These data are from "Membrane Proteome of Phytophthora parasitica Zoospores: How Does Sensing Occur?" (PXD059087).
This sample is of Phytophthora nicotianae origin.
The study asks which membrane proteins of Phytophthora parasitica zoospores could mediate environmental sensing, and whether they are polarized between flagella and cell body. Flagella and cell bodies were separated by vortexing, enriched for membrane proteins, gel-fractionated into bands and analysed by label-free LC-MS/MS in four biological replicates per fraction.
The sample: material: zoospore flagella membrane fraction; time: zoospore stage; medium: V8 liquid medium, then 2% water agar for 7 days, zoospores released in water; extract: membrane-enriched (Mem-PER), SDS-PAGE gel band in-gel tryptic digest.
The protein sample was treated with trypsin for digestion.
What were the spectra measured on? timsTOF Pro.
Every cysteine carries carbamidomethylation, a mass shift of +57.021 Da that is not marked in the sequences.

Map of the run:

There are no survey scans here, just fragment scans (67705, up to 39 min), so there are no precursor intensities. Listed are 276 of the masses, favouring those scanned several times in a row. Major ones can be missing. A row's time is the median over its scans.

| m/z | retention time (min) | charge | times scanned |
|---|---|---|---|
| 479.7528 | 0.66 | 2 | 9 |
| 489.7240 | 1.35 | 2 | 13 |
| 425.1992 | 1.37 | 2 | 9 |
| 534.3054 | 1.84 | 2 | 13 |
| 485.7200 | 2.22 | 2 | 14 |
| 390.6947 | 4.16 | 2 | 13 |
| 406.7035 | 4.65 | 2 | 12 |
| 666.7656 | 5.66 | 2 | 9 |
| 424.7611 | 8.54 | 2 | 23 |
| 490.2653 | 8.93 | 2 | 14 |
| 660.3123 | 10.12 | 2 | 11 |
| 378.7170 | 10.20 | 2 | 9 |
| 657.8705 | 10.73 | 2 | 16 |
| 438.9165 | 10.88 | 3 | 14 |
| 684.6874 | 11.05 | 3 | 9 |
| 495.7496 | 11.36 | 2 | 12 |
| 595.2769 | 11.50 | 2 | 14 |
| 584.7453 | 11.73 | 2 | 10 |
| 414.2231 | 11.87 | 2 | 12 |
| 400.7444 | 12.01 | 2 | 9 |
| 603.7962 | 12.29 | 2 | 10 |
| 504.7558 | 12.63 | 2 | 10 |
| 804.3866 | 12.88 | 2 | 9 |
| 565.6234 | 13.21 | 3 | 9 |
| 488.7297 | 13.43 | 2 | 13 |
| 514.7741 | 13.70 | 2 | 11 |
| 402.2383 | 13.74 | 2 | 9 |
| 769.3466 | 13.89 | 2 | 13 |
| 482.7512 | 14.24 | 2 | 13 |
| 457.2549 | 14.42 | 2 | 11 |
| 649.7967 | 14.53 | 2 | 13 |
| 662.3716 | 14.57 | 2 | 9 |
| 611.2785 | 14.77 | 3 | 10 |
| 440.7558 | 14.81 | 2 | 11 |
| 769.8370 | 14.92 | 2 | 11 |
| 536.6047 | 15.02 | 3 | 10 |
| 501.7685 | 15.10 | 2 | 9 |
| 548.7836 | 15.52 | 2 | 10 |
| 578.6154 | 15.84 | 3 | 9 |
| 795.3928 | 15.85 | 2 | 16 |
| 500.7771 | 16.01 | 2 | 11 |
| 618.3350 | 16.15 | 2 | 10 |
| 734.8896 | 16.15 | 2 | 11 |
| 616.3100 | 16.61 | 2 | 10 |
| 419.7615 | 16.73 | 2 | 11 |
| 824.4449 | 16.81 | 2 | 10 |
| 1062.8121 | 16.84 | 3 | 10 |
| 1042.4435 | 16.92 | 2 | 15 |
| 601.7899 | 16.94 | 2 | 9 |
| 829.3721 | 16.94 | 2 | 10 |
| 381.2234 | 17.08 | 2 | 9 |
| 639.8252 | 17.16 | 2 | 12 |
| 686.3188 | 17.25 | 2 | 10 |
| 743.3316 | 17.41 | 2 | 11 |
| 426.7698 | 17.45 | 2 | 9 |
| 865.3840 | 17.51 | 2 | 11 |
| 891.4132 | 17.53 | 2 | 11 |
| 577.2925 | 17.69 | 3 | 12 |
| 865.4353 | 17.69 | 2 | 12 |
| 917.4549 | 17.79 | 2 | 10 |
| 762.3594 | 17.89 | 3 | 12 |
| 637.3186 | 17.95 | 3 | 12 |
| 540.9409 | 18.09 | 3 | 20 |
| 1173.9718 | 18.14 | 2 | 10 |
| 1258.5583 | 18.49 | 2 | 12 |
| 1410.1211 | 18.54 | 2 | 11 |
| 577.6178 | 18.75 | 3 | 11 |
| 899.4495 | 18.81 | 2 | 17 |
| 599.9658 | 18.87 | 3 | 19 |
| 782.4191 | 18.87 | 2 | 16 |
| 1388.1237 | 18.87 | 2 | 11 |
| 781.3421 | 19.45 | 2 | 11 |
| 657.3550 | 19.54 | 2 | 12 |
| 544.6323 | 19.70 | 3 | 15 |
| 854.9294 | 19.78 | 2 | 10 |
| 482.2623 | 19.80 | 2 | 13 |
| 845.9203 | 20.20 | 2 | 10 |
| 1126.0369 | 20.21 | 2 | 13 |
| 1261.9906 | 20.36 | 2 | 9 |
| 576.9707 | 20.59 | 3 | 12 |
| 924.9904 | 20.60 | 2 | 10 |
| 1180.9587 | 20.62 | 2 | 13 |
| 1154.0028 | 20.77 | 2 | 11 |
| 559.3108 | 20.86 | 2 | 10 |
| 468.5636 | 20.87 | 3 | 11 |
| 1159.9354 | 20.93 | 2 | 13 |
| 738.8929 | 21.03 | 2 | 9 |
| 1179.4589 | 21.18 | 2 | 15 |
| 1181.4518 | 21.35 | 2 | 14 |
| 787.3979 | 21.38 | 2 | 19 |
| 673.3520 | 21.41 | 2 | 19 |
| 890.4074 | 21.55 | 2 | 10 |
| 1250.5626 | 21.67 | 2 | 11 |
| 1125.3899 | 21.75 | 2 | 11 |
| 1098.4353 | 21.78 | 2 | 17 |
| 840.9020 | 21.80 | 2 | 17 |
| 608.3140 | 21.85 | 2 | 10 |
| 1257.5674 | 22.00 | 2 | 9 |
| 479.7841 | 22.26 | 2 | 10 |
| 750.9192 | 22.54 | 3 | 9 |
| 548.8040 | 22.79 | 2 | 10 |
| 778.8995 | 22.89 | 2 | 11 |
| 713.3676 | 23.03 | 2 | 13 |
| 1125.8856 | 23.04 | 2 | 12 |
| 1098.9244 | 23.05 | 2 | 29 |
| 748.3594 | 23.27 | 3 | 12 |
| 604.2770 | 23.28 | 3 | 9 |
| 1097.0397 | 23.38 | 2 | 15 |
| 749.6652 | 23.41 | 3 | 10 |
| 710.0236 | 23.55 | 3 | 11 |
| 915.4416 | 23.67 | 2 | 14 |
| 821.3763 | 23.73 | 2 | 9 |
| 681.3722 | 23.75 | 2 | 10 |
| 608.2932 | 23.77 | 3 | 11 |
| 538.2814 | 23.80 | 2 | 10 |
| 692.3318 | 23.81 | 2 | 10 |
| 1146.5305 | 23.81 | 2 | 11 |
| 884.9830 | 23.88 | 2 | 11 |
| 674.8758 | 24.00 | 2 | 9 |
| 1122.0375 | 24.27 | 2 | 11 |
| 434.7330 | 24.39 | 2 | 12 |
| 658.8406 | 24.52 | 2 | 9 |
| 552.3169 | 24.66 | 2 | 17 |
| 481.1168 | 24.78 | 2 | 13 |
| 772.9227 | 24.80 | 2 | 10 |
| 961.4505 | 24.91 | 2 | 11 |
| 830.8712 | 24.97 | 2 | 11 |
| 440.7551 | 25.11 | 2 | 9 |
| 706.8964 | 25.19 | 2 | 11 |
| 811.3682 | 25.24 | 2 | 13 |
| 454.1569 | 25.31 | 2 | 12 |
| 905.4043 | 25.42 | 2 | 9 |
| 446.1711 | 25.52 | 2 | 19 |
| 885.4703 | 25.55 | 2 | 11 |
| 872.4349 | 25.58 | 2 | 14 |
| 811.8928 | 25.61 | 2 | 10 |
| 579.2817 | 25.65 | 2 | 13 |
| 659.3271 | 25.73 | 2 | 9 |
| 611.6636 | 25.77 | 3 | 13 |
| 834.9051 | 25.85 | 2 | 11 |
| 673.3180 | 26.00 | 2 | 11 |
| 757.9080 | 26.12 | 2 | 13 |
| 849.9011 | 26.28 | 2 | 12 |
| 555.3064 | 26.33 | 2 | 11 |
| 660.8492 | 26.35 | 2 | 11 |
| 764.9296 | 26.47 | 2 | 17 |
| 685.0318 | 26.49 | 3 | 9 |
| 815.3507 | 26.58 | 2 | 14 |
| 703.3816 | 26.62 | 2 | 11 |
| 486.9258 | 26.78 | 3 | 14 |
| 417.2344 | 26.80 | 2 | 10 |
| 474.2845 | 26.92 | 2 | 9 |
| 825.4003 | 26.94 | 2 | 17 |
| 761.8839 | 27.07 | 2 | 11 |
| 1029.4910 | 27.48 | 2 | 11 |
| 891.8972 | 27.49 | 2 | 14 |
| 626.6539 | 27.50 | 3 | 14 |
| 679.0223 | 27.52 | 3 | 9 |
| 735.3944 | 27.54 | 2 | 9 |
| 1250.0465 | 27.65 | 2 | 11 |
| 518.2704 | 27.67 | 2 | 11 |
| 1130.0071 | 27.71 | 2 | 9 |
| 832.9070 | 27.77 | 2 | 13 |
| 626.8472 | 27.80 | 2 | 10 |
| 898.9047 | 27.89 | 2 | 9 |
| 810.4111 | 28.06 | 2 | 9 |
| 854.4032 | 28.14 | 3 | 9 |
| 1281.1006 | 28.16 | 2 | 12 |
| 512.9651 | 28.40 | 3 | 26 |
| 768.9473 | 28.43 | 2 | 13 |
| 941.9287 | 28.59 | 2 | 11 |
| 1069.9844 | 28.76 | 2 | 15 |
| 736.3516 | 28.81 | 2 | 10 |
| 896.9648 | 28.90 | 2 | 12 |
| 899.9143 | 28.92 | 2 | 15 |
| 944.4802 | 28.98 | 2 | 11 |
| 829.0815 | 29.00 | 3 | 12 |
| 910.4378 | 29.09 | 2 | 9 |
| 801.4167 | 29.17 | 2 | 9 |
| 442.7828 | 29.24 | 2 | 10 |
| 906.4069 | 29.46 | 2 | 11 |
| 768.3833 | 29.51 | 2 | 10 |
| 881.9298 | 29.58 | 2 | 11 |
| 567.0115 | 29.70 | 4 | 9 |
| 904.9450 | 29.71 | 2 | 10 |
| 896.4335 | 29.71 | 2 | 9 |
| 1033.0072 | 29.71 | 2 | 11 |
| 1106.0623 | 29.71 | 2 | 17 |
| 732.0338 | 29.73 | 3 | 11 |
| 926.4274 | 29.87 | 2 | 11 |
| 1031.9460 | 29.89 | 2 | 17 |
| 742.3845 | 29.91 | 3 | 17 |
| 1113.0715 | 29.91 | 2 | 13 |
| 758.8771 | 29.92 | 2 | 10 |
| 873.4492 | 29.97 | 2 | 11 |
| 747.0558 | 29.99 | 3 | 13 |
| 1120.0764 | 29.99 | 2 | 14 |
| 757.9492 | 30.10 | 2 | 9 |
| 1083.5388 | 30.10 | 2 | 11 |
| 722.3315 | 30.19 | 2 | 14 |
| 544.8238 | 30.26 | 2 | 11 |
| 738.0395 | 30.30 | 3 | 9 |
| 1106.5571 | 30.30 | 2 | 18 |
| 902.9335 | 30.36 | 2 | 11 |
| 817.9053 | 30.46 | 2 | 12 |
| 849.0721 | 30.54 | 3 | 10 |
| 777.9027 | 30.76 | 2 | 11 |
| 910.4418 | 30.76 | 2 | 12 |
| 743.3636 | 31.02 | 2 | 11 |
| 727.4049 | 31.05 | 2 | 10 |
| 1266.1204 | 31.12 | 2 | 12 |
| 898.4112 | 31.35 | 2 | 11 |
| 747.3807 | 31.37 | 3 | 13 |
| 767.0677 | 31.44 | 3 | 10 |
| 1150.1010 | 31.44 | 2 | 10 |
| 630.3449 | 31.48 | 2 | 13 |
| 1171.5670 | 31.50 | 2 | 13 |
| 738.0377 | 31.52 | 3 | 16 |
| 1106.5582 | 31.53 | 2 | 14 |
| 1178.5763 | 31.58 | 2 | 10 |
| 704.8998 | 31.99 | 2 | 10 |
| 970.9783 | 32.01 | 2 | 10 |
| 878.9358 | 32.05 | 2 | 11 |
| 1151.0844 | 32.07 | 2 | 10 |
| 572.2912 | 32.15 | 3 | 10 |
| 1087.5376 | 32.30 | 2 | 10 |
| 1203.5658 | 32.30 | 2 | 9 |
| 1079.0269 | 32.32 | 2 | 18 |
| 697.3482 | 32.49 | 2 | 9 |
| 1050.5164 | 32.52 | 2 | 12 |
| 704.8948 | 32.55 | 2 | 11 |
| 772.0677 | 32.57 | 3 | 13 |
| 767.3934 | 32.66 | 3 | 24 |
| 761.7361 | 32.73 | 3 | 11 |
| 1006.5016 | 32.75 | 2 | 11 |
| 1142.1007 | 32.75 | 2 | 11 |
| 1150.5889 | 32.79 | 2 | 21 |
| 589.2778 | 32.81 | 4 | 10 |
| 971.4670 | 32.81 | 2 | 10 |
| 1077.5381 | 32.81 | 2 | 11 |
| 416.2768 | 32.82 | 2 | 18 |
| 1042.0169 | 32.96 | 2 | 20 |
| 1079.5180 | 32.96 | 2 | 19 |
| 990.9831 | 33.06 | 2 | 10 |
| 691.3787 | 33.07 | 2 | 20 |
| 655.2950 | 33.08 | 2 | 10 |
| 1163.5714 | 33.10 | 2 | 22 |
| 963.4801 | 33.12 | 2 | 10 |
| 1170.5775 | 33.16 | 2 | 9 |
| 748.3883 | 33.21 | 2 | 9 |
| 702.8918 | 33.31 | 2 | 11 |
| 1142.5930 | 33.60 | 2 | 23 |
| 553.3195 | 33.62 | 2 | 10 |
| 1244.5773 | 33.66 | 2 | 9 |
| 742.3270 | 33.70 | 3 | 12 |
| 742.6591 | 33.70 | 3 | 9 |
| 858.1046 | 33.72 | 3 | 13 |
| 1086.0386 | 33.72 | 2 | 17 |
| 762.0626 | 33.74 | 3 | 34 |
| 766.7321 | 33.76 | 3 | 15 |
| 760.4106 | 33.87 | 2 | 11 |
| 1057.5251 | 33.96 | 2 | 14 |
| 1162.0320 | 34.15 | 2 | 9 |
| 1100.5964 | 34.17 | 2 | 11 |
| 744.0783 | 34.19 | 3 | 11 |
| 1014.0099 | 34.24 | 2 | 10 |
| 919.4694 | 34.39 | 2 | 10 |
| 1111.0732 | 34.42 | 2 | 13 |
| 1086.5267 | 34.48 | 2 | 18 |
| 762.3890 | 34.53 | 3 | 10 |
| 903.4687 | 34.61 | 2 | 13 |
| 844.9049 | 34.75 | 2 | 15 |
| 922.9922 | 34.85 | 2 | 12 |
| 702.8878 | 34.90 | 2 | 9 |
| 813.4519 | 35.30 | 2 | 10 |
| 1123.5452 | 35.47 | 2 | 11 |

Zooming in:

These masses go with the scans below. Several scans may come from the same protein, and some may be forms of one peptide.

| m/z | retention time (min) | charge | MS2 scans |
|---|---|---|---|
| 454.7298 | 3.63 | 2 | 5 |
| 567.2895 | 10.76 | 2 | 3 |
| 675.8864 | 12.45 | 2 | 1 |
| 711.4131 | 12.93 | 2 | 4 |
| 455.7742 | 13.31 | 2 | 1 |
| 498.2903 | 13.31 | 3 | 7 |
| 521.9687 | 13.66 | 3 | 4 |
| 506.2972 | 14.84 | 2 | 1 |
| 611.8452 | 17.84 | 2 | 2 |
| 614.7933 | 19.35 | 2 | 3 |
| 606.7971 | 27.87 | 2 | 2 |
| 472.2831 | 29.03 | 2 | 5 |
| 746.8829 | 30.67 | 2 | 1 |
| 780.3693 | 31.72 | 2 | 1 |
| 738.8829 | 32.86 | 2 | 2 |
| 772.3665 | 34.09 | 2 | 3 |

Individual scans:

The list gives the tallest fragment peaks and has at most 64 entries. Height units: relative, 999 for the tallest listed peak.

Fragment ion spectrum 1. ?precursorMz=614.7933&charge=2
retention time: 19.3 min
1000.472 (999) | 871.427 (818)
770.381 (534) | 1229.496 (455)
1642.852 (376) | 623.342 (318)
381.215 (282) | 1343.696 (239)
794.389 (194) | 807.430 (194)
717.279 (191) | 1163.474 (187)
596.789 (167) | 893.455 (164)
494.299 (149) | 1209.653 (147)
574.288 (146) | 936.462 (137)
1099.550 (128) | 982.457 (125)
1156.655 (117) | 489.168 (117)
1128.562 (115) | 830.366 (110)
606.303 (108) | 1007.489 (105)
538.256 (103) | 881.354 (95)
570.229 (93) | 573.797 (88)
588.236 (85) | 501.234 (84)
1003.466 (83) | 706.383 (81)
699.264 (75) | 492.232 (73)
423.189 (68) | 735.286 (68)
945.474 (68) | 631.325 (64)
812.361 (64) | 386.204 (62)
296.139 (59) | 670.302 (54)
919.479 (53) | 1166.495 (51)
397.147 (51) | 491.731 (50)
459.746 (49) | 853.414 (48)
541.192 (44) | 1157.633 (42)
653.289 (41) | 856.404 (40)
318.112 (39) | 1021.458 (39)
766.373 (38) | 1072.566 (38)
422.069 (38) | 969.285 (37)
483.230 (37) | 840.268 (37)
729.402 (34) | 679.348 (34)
Best candidate: EVETM(ox)EIFSK
Estimated confidence: confident
Protein: Thioredoxin domain-containing protein (AM588_10010918, A0A0W8DT21)
Peak labels:
381.215 y3
494.299 y4
623.342 y5
770.381 y6
871.427 y7
1000.472 y8
1099.550 y9
735.286 b6
706.383 y6-CH4SO
807.430 y7-CH4SO
853.414 y7-H2O
982.457 y8-H2O
491.731 y8-H2O^2
588.236 b5-H2O
717.279 b6-H2O
830.366 b7-H2O

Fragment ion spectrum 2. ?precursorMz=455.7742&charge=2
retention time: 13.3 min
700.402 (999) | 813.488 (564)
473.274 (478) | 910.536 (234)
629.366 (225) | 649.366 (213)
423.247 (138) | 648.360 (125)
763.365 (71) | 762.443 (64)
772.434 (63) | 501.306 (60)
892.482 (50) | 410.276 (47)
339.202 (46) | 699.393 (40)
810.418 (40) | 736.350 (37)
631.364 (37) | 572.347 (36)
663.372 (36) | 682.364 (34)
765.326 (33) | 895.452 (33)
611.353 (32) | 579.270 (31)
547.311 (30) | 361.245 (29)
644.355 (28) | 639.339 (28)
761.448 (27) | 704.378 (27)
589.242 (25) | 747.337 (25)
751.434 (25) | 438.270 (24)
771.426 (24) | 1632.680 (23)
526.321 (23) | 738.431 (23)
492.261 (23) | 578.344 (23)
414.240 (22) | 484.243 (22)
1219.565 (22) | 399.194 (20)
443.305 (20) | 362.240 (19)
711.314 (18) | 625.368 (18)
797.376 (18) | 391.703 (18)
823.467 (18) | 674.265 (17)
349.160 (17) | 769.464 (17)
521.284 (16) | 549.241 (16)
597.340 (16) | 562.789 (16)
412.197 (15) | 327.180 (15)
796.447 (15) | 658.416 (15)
Best candidate: PLAGVPGTAK
Estimated confidence: confident
Protein: Nucleoside diphosphate kinase (L914_20849, W2M5G5)
Peak labels:
473.274 y5
572.347 y6
629.366 y7
700.402 y8
813.488 y9
339.202 b4
438.270 b5
611.353 y7-H2O
410.276 a5
910.536 precursor

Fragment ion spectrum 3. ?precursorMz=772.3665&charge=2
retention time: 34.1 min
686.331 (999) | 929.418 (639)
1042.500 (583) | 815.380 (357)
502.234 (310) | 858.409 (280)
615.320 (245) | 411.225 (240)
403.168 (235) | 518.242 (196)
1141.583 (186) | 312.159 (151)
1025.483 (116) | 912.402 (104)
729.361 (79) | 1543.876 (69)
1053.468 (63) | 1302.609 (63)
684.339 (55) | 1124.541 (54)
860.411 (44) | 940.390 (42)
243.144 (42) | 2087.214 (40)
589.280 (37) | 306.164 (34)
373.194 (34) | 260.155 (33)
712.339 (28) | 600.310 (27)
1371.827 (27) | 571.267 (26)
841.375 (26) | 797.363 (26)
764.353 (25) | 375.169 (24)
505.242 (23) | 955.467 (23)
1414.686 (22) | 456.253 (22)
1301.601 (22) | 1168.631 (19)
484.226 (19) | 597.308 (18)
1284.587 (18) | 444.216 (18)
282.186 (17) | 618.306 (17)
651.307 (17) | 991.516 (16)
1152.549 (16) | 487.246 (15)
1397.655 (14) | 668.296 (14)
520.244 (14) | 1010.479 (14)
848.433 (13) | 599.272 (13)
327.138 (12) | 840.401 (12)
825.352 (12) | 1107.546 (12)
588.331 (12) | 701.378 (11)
Best candidate: (ac)-SLCVLNEPAPDMR
Estimated confidence: confident
Protein: Thioredoxin domain-containing protein (AM588_10010918, A0A0W8DT21)
Peak labels:
306.164 y2
518.242 y4
589.280 y5
686.331 y6
815.380 y7
929.418 y8
1042.500 y9
1141.583 y10
1301.601 y11
651.307 y11^2
1414.686 y12
403.168 b3
502.234 b4
615.320 b5
729.361 b6
858.409 b7
955.467 b8
571.267 y5-H2O
797.363 y7-H2O
912.402 y8-NH3
1025.483 y9-NH3
1124.541 y10-NH3
1284.587 y11-NH3
1397.655 y12-NH3
484.226 b4-H2O
597.308 b5-H2O
712.339 b6-NH3
840.401 b7-H2O
841.375 b7-NH3
375.169 a3
373.194 internal LCV

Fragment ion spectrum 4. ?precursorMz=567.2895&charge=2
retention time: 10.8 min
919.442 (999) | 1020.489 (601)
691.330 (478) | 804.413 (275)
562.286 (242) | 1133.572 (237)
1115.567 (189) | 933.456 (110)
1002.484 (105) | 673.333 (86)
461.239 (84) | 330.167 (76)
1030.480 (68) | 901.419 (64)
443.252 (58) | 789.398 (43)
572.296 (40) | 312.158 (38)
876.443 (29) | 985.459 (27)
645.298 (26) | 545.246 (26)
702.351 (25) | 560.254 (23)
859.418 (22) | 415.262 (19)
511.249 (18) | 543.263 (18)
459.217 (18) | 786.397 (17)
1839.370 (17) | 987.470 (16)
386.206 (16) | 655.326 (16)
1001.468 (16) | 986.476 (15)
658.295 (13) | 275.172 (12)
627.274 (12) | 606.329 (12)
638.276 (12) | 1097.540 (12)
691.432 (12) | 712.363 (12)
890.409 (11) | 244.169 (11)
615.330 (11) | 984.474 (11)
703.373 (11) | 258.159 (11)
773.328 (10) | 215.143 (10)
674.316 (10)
Best candidate: LTDLETGEQK
Estimated confidence: confident
Protein: Thioredoxin domain-containing protein (AM588_10010918, A0A0W8DT21)
Peak labels:
275.172 y2
461.239 y4
562.286 y5
691.330 y6
804.413 y7
919.442 y8
1020.489 y9
215.143 b2
330.167 b3
443.252 b4
572.296 b5
859.418 b8
987.470 b9
386.206 y3-H2O
786.397 y7-H2O
1002.484 y9-H2O
312.158 b3-H2O
655.326 b6-H2O
712.363 b7-H2O
1133.572 precursor

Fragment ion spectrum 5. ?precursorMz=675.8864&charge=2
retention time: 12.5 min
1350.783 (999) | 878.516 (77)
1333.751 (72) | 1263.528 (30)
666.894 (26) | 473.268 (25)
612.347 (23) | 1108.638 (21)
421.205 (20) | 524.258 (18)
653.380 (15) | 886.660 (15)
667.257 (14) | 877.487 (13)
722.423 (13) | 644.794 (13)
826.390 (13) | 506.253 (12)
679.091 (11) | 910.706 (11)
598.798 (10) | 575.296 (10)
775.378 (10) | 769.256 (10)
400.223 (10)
Best candidate: KPNTPLAGVPGTAK
Estimated confidence: doubtful
Protein: Nucleoside diphosphate kinase (L914_20849, W2M5G5), if the peptide is right
Peak labels:
473.268 y5
722.423 b7
878.516 b9
612.347 y7-NH3
666.894 precursor-H2O^2
1350.783 precursor

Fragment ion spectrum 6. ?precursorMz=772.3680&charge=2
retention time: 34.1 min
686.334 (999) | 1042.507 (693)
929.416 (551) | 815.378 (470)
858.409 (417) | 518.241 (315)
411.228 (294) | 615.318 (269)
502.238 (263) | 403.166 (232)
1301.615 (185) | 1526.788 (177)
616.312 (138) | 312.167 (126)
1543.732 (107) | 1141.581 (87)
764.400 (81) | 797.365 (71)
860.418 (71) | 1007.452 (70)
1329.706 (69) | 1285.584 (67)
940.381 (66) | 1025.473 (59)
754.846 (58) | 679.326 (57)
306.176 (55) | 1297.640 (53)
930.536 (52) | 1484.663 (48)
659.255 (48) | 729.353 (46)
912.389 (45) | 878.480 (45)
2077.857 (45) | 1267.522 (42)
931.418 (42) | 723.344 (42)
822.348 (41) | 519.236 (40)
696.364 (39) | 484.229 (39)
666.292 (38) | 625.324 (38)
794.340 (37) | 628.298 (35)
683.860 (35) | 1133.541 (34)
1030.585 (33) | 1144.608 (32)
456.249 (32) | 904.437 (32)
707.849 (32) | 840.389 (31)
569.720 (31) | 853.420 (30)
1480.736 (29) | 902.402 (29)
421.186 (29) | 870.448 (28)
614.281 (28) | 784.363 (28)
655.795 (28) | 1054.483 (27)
Same precursor as scan 3 and at about the same time. The peaks in common include that scan's b7, y4, y6, y7, y8, y9, y10 and y11.
Best candidate: (ac)-SLCVLNEPAPDMR
Estimated confidence: confident
Protein: Thioredoxin domain-containing protein (AM588_10010918, A0A0W8DT21)
Peak labels:
421.186 y3
518.241 y4
686.334 y6
815.378 y7
929.416 y8
1042.507 y9
1141.581 y10
1301.615 y11
707.849 y12^2
403.166 b3
502.238 b4
615.318 b5
729.353 b6
858.409 b7
797.365 y7-H2O
912.389 y8-NH3
1025.473 y9-NH3
484.229 b4-H2O
840.389 b7-H2O
1543.732 precursor
456.249 internal VLNE

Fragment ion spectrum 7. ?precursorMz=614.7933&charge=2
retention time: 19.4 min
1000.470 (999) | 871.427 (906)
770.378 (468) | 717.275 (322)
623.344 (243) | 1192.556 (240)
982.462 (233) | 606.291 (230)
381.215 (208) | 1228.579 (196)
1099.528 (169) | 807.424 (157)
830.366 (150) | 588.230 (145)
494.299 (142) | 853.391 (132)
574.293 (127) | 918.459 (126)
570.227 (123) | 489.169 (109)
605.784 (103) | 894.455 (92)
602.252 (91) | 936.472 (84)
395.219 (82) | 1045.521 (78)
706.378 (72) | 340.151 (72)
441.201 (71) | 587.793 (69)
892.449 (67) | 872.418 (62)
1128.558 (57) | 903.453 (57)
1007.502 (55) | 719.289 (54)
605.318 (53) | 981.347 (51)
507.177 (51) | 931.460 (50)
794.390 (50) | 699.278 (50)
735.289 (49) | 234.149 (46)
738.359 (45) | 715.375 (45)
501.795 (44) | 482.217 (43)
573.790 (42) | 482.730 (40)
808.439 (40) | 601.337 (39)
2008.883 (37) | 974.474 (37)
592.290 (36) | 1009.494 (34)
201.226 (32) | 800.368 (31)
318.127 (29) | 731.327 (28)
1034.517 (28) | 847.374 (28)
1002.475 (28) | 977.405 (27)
Same precursor as scan 1 and at about the same time. Recurring here: scan 1's b6, y3, y4, y5, y6, y7 and y8.
Best candidate: EVETM(ox)EIFSK
Estimated confidence: confident
Protein: Thioredoxin domain-containing protein (AM588_10010918, A0A0W8DT21)
Peak labels:
234.149 y2
381.215 y3
494.299 y4
623.344 y5
770.378 y6
871.427 y7
1000.470 y8
735.289 b6
706.378 y6-CH4SO
807.424 y7-CH4SO
936.472 y8-CH4SO
982.462 y8-H2O
340.151 b3-H2O
441.201 b4-H2O
588.230 b5-H2O
717.275 b6-H2O
830.366 b7-H2O
605.784 precursor-H2O^2
1228.579 precursor
507.177 internal ETM(ox)E

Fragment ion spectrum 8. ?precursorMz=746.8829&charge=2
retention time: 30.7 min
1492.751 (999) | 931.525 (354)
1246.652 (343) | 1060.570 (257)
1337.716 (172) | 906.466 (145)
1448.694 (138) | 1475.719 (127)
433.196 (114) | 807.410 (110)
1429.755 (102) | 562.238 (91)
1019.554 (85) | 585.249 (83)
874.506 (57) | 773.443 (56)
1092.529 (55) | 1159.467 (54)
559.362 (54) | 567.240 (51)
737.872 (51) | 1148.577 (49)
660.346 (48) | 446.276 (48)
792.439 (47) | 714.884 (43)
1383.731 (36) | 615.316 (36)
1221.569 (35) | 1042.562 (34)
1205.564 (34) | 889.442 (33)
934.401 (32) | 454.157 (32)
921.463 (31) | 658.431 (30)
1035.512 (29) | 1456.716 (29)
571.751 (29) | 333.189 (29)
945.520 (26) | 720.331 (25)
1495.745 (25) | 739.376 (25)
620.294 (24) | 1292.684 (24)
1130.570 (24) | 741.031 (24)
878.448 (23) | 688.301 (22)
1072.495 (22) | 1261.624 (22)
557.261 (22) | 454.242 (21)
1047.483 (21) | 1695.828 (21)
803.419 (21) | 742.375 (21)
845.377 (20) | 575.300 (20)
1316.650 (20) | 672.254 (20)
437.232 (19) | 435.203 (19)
Best candidate: M(ox)VWEGTDVILTGR
Estimated confidence: confident
Protein: Nucleoside diphosphate kinase (L914_20849, W2M5G5)
Peak labels:
333.189 y3
446.276 y4
559.362 y5
658.431 y6
874.506 y8
931.525 y9
1060.570 y10
1246.652 y11
433.196 b3
562.238 b4
934.401 b8
1047.483 b9
1261.624 b11
1042.562 y10-H2O
615.316 y11-NH3^2
714.884 precursor-CH4SO^2
737.872 precursor-H2O^2
1492.751 precursor

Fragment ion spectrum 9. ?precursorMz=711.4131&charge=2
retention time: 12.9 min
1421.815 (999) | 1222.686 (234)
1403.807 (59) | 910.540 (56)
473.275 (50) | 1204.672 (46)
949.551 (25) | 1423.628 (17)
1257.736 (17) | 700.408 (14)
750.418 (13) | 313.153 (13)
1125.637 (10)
Against scan 2, this peptide measures about 511.28 Da heavier. Shared peaks include that scan's y5 and y8. Shifted by that mass: scan 2's b5 to 949.551 (b10 here).
Best candidate: AKPNTPLAGVPGTAK
Estimated confidence: fairly confident
Protein: Nucleoside diphosphate kinase (L914_20849, W2M5G5)
Peak labels:
473.275 y5
700.408 y8
910.540 y10
1125.637 y12
1222.686 y13
949.551 b10
1204.672 b13
1421.815 precursor
313.153 internal PNT

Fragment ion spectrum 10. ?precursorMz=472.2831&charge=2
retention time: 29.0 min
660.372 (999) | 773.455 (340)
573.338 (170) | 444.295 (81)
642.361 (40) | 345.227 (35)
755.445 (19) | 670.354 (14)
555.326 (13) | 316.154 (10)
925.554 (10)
Best candidate: GLISEVIGR
Estimated confidence: confident
Protein: Nucleoside diphosphate kinase (L914_20849, W2M5G5)
Peak labels:
345.227 y3
444.295 y4
573.338 y5
660.372 y6
773.455 y7
555.326 y5-H2O
642.361 y6-H2O
755.445 y7-H2O
316.154 internal SEV

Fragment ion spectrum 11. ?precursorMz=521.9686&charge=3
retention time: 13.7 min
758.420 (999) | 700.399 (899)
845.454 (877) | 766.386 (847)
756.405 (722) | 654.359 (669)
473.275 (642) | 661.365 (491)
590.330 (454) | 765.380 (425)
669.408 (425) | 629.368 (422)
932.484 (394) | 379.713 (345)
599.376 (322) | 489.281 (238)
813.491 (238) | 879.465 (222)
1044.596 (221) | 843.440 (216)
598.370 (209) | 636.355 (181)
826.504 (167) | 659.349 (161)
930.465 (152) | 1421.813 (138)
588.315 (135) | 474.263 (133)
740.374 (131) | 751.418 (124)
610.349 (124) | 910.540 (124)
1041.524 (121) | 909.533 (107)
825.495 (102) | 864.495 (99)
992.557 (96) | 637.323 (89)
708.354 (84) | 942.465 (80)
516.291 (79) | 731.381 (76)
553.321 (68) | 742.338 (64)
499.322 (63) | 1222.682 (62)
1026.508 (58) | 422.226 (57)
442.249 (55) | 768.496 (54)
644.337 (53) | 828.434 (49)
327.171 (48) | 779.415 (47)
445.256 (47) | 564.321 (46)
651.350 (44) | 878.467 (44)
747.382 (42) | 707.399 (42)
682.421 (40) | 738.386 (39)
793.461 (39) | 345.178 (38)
Compared with scan 9, this peptide measures about 142.07 Da heavier. Recurring here: that scan's y5, y8, y10 and y13.
Best candidate: AAAKPNTPLAGVPGTAK
Estimated confidence: confident
Protein: Nucleoside diphosphate kinase (L914_20849, W2M5G5)
Peak labels:
473.275 y5
629.368 y7
700.399 y8
813.491 y9
910.540 y10
1222.682 y13
1421.813 y15
654.359 b7
751.418 b8
864.495 b9
992.557 b11
636.355 b7-H2O
637.323 b7-NH3
516.291 precursor-NH3^3

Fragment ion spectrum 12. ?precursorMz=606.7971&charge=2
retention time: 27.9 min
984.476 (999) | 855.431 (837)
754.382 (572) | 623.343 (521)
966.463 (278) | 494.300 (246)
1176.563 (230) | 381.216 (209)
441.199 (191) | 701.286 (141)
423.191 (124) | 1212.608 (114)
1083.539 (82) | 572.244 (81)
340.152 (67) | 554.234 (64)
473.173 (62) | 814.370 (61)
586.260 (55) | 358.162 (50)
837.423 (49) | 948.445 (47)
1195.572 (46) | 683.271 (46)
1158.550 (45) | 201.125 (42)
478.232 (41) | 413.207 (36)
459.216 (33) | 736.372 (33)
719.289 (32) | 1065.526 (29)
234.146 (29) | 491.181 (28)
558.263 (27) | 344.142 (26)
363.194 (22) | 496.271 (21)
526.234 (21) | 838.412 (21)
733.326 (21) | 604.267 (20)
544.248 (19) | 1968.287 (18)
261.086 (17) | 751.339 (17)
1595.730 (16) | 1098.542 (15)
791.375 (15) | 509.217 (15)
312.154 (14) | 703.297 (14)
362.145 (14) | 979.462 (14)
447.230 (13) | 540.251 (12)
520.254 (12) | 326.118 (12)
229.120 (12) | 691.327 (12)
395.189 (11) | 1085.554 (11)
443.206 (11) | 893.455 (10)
Relative to scan 1, this peptide measures about 15.99 Da lighter. The peaks in common include scan 1's y3, y4 and y5. Shifted by that mass: scan 1's b6 to 719.289, y6 to 754.382, y7 to 855.431, y8 to 984.476, y9 to 1083.539.
Best candidate: EVETMEIFSK
Estimated confidence: confident
Protein: Thioredoxin domain-containing protein (AM588_10010918, A0A0W8DT21)
Peak labels:
234.146 y2
381.216 y3
494.300 y4
623.343 y5
754.382 y6
855.431 y7
984.476 y8
1083.539 y9
229.120 b2
358.162 b3
459.216 b4
719.289 b6
979.462 b8
736.372 y6-H2O
837.423 y7-H2O
838.412 y7-NH3
966.463 y8-H2O
1065.526 y9-H2O
340.152 b3-H2O
441.199 b4-H2O
572.244 b5-H2O
701.286 b6-H2O
814.370 b7-H2O
201.125 a2
491.181 internal ETME

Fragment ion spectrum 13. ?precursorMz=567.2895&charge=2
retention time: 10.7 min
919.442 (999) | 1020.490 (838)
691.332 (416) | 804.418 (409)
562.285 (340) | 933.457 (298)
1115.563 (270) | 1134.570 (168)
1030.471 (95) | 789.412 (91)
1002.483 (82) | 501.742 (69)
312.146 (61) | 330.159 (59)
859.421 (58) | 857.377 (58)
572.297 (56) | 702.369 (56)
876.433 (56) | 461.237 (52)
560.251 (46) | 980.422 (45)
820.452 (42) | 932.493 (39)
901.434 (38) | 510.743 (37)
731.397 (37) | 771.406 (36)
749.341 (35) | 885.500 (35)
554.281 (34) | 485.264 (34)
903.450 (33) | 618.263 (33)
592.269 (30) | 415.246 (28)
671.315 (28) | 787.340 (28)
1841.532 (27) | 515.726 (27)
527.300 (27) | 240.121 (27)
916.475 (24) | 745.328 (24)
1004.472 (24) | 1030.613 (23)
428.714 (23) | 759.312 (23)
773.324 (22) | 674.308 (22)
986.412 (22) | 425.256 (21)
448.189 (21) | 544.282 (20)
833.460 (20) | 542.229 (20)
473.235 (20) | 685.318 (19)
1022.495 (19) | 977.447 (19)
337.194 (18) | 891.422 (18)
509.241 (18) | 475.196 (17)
The same precursor as scan 4 and at about the same time. Recurring here: that scan's b5, b8, y4, y5, y6, y7, y8 and y9.
Best candidate: LTDLETGEQK
Estimated confidence: confident
Protein: Thioredoxin domain-containing protein (AM588_10010918, A0A0W8DT21)
Peak labels:
461.237 y4
562.285 y5
691.332 y6
804.418 y7
919.442 y8
1020.490 y9
510.743 y9^2
572.297 b5
859.421 b8
544.282 y5-H2O
674.308 y6-NH3
901.434 y8-H2O
1002.483 y9-H2O
501.742 y9-H2O^2
554.281 b5-H2O

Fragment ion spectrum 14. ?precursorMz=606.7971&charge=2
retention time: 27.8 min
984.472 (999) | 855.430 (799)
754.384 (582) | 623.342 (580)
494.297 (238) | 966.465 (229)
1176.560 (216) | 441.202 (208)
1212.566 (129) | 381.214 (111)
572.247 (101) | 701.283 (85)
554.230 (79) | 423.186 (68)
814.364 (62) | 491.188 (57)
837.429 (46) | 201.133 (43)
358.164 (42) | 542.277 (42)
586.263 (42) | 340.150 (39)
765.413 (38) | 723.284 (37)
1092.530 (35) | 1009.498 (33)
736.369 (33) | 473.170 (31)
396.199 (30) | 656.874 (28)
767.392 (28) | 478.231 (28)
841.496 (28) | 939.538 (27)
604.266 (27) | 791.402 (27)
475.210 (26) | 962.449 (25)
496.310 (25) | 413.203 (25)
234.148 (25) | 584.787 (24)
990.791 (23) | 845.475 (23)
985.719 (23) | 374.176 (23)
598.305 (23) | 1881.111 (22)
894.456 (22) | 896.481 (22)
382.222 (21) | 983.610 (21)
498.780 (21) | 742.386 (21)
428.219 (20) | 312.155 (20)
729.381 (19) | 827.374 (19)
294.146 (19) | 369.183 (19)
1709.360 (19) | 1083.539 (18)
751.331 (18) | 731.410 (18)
The same precursor as scan 12 and at about the same time. Shared peaks include that scan's y2, y3, y4, y5, y6, y7, y8 and y9.
Best candidate: EVETMEIFSK
Estimated confidence: confident
Protein: Thioredoxin domain-containing protein (AM588_10010918, A0A0W8DT21)
Peak labels:
234.148 y2
381.214 y3
494.297 y4
623.342 y5
754.384 y6
855.430 y7
428.219 y7^2
984.472 y8
1083.539 y9
542.277 y9^2
358.164 b3
736.369 y6-H2O
369.183 y6-NH3^2
837.429 y7-H2O
966.465 y8-H2O
340.150 b3-H2O
441.202 b4-H2O
572.247 b5-H2O
701.283 b6-H2O
814.364 b7-H2O
374.176 internal MEI

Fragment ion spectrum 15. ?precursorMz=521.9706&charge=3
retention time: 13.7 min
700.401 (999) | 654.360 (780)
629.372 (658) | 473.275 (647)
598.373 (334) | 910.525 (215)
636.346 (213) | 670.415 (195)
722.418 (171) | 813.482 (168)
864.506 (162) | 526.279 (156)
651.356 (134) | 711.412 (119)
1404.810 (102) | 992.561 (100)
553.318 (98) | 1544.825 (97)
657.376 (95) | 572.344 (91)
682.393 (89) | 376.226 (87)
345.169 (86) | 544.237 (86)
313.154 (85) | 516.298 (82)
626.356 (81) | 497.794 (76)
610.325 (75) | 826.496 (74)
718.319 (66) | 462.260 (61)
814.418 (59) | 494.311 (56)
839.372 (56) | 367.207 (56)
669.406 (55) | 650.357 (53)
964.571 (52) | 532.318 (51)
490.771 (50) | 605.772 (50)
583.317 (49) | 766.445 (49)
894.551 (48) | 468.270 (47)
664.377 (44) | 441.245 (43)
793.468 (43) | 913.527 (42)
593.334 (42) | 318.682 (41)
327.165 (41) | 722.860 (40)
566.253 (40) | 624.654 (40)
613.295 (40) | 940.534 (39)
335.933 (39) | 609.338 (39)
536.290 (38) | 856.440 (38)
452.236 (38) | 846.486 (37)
The same precursor as scan 11 and at about the same time. The peaks in common include that scan's b7, b9, b11, y5, y7, y8, y9 and y10.
Best candidate: AAAKPNTPLAGVPGTAK
Estimated confidence: confident
Protein: Nucleoside diphosphate kinase (L914_20849, W2M5G5)
Peak labels:
376.226 y4
473.275 y5
572.344 y6
629.372 y7
700.401 y8
813.482 y9
910.525 y10
711.412 y15^2
553.318 b6
654.360 b7
864.506 b9
468.270 b10^2
992.561 b11
682.393 y8-H2O
497.794 y11-NH3^2
1404.810 y15-NH3
536.290 b6-NH3
636.346 b7-H2O
318.682 b7-H2O^2
367.207 b8-H2O^2
846.486 b9-H2O
516.298 precursor-NH3^3
313.154 internal PNT
441.245 internal KPNT

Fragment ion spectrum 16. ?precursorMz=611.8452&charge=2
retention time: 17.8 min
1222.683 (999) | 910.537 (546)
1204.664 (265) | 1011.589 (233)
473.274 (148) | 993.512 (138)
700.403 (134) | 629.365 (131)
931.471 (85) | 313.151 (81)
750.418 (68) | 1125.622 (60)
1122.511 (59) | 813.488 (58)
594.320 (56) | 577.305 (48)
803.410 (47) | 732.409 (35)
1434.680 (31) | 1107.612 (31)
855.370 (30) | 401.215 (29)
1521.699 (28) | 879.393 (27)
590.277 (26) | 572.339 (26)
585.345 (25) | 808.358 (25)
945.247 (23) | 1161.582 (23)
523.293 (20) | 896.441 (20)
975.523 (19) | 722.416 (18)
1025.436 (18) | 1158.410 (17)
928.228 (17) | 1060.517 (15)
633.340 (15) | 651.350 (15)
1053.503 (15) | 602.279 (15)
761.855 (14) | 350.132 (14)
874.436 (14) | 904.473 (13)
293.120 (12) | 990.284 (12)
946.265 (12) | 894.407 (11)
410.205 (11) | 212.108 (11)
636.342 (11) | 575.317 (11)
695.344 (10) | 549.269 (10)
Relative to scan 9, the neutral mass is about 199.14 Da lighter. Shared peaks include that scan's y5, y8, y10 and y12. Shifted by that mass: that scan's b10 to 750.418 (b8 here).
Best candidate: PNTPLAGVPGTAK
Estimated confidence: confident
Protein: Nucleoside diphosphate kinase (L914_20849, W2M5G5)
Peak labels:
473.274 y5
572.339 y6
629.365 y7
700.403 y8
813.488 y9
910.537 y10
1011.589 y11
1125.622 y12
313.151 b3
410.205 b4
523.293 b5
594.320 b6
651.350 b7
750.418 b8
1107.612 y12-H2O
577.305 b6-NH3
633.340 b7-H2O
732.409 b8-H2O
1222.683 precursor

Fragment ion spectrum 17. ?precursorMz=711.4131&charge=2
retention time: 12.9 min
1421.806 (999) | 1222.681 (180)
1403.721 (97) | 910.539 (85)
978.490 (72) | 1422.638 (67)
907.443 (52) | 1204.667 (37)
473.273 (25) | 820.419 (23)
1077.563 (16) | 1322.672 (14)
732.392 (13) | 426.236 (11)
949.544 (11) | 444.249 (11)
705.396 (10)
The same precursor as scan 9 and at about the same time. Shared peaks include that scan's b10, b13, y5, y10 and y13.
Best candidate: AKPNTPLAGVPGTAK
Estimated confidence: fairly confident
Protein: Nucleoside diphosphate kinase (L914_20849, W2M5G5)
Peak labels:
473.273 y5
910.539 y10
1222.681 y13
949.544 b10
1204.667 b13
705.396 b7-NH3
1421.806 precursor
426.236 internal NTPL

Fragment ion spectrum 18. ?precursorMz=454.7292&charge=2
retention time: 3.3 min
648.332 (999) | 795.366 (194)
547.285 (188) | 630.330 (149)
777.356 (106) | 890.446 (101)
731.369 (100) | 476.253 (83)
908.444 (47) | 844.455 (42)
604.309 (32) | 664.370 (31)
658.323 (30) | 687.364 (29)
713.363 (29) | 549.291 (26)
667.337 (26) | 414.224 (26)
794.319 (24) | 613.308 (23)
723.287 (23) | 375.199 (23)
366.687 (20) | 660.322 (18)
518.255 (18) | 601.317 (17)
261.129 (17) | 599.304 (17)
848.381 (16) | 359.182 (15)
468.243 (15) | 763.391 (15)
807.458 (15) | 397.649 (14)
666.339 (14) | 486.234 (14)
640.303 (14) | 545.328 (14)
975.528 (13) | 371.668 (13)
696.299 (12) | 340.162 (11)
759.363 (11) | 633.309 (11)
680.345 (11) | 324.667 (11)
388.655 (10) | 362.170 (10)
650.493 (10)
Best candidate: LM(ox)TATEAR
Estimated confidence: confident
Protein: Nucleoside diphosphate kinase (L914_20849, W2M5G5)
Peak labels:
375.199 y3
476.253 y4
547.285 y5
648.332 y6
324.667 y6^2
795.366 y7
261.129 b2
362.170 b3
630.330 y6-H2O
731.369 y7-CH4SO
777.356 y7-H2O
599.304 b6-CH4SO

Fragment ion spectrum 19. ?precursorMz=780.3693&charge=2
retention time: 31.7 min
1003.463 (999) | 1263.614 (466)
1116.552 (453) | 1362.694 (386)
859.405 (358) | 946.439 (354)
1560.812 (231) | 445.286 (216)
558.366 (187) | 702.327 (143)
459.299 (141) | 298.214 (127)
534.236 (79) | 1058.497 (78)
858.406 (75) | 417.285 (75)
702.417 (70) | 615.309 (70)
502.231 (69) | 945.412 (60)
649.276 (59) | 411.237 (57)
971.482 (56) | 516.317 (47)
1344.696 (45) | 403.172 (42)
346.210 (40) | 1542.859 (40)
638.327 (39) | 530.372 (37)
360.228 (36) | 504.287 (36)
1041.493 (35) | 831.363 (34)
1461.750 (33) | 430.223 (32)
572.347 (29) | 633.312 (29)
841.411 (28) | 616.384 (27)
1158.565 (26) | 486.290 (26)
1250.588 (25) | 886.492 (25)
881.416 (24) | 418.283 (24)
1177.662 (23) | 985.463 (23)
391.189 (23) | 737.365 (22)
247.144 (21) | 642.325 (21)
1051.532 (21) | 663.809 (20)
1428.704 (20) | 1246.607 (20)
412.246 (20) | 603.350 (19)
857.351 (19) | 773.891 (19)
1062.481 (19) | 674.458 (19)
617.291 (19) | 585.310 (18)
Relative to scan 6, the neutral mass is about 16.00 Da heavier. Recurring here: that scan's b4 and b7. Moved by the same mass: scan 6's y4 to 534.236, y6 to 702.327, y7 to 831.363, y8 to 945.412, y9 to 1058.497.
Best candidate: (ac)-SLCVLNEPAPDM(ox)R
Estimated confidence: fairly confident
Protein: Thioredoxin domain-containing protein (AM588_10010918, A0A0W8DT21)
Peak labels:
534.236 y4
702.327 y6
831.363 y7
945.412 y8
1058.497 y9
502.231 b4
858.406 b7
638.327 y6-CH4SO
881.416 y8-CH4SO
Probably mixed in: VVVFIGSPIEEDEK [z=2] - b3 298.214, b4 445.286, b5 558.366, b7 702.417, y7 859.405, y8 946.439, y9 1003.463, y10 1116.552, y11 1263.614, y13 1461.750

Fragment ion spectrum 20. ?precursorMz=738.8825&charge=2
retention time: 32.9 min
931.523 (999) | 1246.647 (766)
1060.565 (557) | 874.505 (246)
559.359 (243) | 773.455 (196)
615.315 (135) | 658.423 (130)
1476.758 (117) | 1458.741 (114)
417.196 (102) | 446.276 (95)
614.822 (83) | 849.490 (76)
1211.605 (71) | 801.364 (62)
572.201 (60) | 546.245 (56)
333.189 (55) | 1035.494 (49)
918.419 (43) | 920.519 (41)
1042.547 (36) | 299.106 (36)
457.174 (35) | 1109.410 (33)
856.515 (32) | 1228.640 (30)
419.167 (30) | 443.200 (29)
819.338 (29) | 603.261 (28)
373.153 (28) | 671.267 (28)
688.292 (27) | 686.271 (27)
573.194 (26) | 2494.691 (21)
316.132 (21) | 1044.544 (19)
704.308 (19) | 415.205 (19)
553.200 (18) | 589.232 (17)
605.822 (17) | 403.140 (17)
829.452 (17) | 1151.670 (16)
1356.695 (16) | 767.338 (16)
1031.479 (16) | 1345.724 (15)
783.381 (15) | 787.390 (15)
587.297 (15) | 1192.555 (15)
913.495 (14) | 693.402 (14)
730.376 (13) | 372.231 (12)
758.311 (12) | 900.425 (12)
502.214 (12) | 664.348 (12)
Relative to scan 8, this peptide measures about 16.00 Da lighter. Shared peaks include that scan's y3, y4, y5, y6, y8, y9, y10 and y11. Shifted by that mass: scan 8's b3 to 417.196, b4 to 546.245, b8 to 918.419, b9 to 1031.479.
Best candidate: MVWEGTDVILTGR
Estimated confidence: confident
Protein: Nucleoside diphosphate kinase (L914_20849, W2M5G5)
Peak labels:
333.189 y3
446.276 y4
559.359 y5
658.423 y6
773.455 y7
874.505 y8
931.523 y9
1060.565 y10
1246.647 y11
1345.724 y12
417.196 b3
546.245 b4
603.261 b5
704.308 b6
819.338 b7
918.419 b8
1031.479 b9
1042.547 y10-H2O
1228.640 y11-H2O
614.822 y11-H2O^2
615.315 y11-NH3^2
664.348 y12-H2O^2
730.376 precursor-NH3^2
1476.758 precursor
316.132 internal WE
373.153 internal WEG

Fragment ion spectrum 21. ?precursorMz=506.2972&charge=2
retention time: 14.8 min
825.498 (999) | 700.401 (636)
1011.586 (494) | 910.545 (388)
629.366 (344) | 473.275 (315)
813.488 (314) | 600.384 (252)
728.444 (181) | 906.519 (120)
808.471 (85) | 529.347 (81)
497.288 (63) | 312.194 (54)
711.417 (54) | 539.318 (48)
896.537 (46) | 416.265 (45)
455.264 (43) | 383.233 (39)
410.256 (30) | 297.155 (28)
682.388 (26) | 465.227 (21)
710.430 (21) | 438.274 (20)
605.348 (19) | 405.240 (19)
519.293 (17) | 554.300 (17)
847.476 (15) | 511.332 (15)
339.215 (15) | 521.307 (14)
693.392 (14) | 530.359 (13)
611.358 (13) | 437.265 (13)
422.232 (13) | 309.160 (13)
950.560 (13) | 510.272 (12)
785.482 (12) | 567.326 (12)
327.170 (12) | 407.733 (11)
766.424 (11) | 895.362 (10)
Compared with scan 2, the neutral mass is about 101.05 Da heavier. The peaks in common include that scan's y5, y7, y8 and y9. Moved by the same mass: that scan's b5 to 539.318 (b6 here).
Best candidate: TPLAGVPGTAK
Estimated confidence: confident
Protein: Nucleoside diphosphate kinase (L914_20849, W2M5G5)
Peak labels:
473.275 y5
629.366 y7
700.401 y8
813.488 y9
910.545 y10
312.194 b3
383.233 b4
539.318 b6
693.392 b8
455.264 y5-H2O
611.358 y7-H2O
682.388 y8-H2O
521.307 b6-H2O
847.476 b10-H2O
497.288 precursor-H2O^2
1011.586 precursor
327.170 internal PGTA
438.274 internal PLAGV

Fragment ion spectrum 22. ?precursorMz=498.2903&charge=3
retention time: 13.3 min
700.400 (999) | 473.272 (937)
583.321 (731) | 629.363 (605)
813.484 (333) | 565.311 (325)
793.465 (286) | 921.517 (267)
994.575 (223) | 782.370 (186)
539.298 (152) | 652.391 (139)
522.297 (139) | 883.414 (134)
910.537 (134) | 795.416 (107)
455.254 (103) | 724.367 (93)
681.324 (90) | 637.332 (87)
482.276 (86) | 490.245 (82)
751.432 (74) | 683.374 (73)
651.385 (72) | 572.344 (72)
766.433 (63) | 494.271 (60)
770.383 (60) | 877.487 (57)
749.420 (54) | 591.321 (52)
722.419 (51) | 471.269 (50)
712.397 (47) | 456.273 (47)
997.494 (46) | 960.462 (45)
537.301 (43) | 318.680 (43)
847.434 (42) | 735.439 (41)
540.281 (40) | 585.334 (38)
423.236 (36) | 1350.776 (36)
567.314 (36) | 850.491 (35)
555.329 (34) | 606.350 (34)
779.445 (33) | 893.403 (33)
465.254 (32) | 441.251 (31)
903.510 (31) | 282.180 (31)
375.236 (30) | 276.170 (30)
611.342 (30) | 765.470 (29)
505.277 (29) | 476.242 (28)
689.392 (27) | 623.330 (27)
Against scan 11, this peptide measures about 71.03 Da lighter. Recurring here: scan 11's y5, y7, y8, y9 and y10. Shifted by that mass: that scan's b7 to 583.321 (b6 here), b9 to 793.465 (b8 here), b11 to 921.517 (b10 here), y15 to 1350.776 (y14 here).
Best candidate: AAKPNTPLAGVPGTAK
Estimated confidence: confident
Protein: Nucleoside diphosphate kinase (L914_20849, W2M5G5)
Peak labels:
473.272 y5
572.344 y6
629.363 y7
700.400 y8
813.484 y9
910.537 y10
1350.776 y14
482.276 b5
583.321 b6
793.465 b8
921.517 b10
683.374 y8-NH3
565.311 b6-H2O
903.510 b10-H2O
555.329 a6
282.180 internal PLA

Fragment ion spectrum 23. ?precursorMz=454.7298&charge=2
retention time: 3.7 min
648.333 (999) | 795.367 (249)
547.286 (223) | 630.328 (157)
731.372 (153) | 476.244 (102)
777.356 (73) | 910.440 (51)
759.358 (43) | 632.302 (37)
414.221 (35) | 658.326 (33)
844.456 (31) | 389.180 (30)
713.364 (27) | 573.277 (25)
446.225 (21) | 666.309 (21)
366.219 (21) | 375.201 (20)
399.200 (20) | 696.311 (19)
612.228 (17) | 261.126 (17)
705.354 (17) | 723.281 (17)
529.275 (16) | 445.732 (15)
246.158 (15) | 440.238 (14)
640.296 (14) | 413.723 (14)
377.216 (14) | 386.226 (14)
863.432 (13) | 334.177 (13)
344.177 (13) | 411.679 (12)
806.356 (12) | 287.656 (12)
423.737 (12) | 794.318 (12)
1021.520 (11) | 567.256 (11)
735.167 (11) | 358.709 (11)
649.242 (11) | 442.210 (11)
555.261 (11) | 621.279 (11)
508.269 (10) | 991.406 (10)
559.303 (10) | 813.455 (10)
The same precursor as scan 18 and at about the same time. Shared peaks include that scan's b2, y3, y4, y5, y6 and y7.
Best candidate: LM(ox)TATEAR
Estimated confidence: confident
Protein: Nucleoside diphosphate kinase (L914_20849, W2M5G5)
Peak labels:
246.158 y2
375.201 y3
476.244 y4
547.286 y5
648.333 y6
795.367 y7
261.126 b2
529.275 y5-H2O
630.328 y6-H2O
731.372 y7-CH4SO
777.356 y7-H2O
389.180 y7-H2O^2
334.177 a3
445.732 precursor-H2O^2

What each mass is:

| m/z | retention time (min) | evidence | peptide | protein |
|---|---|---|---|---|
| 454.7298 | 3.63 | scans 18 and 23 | LM(ox)TATEAR | Nucleoside diphosphate kinase (W2M5G5) |
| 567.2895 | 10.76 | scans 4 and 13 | LTDLETGEQK | Thioredoxin domain-containing protein (A0A0W8DT21) |
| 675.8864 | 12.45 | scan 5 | KPNTPLAGVPGTAK (only a guess) | Nucleoside diphosphate kinase (W2M5G5), if the peptide is right |
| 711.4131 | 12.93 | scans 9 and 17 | AKPNTPLAGVPGTAK | Nucleoside diphosphate kinase (W2M5G5) |
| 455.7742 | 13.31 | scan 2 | PLAGVPGTAK | Nucleoside diphosphate kinase (W2M5G5) |
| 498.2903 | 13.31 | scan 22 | AAKPNTPLAGVPGTAK | Nucleoside diphosphate kinase (W2M5G5) |
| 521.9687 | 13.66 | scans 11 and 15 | AAAKPNTPLAGVPGTAK | Nucleoside diphosphate kinase (W2M5G5) |
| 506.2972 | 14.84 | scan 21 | TPLAGVPGTAK | Nucleoside diphosphate kinase (W2M5G5) |
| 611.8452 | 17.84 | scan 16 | PNTPLAGVPGTAK | Nucleoside diphosphate kinase (W2M5G5) |
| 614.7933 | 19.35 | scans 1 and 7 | EVETM(ox)EIFSK | Thioredoxin domain-containing protein (A0A0W8DT21) |
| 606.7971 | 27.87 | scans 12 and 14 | EVETMEIFSK | Thioredoxin domain-containing protein (A0A0W8DT21) |
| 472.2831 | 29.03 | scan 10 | GLISEVIGR | Nucleoside diphosphate kinase (W2M5G5) |
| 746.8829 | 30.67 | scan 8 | M(ox)VWEGTDVILTGR | Nucleoside diphosphate kinase (W2M5G5) |
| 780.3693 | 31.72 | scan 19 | (ac)-SLCVLNEPAPDM(ox)R | Thioredoxin domain-containing protein (A0A0W8DT21) |
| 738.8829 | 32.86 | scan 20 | MVWEGTDVILTGR | Nucleoside diphosphate kinase (W2M5G5) |
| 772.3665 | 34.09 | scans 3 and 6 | (ac)-SLCVLNEPAPDMR | Thioredoxin domain-containing protein (A0A0W8DT21) |

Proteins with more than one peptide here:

- Scans 1, 3, 4, 6, 7, 12, 13, 14 and 19: 3 peptides of Thioredoxin domain-containing protein (AM588_10010918, A0A0W8DT21). These scans cover residues 2-24 and 52-61 of its 186 residues.
- Scans 2, 8, 9, 10, 11, 15, 16, 17, 18, 20, 21, 22 and 23: 9 peptides of Nucleoside diphosphate kinase (L914_20849, W2M5G5). These scans cover residues 59-75, 90-98, 111-118 and 147-159 of its 225 residues. Scan 5 may belong here too.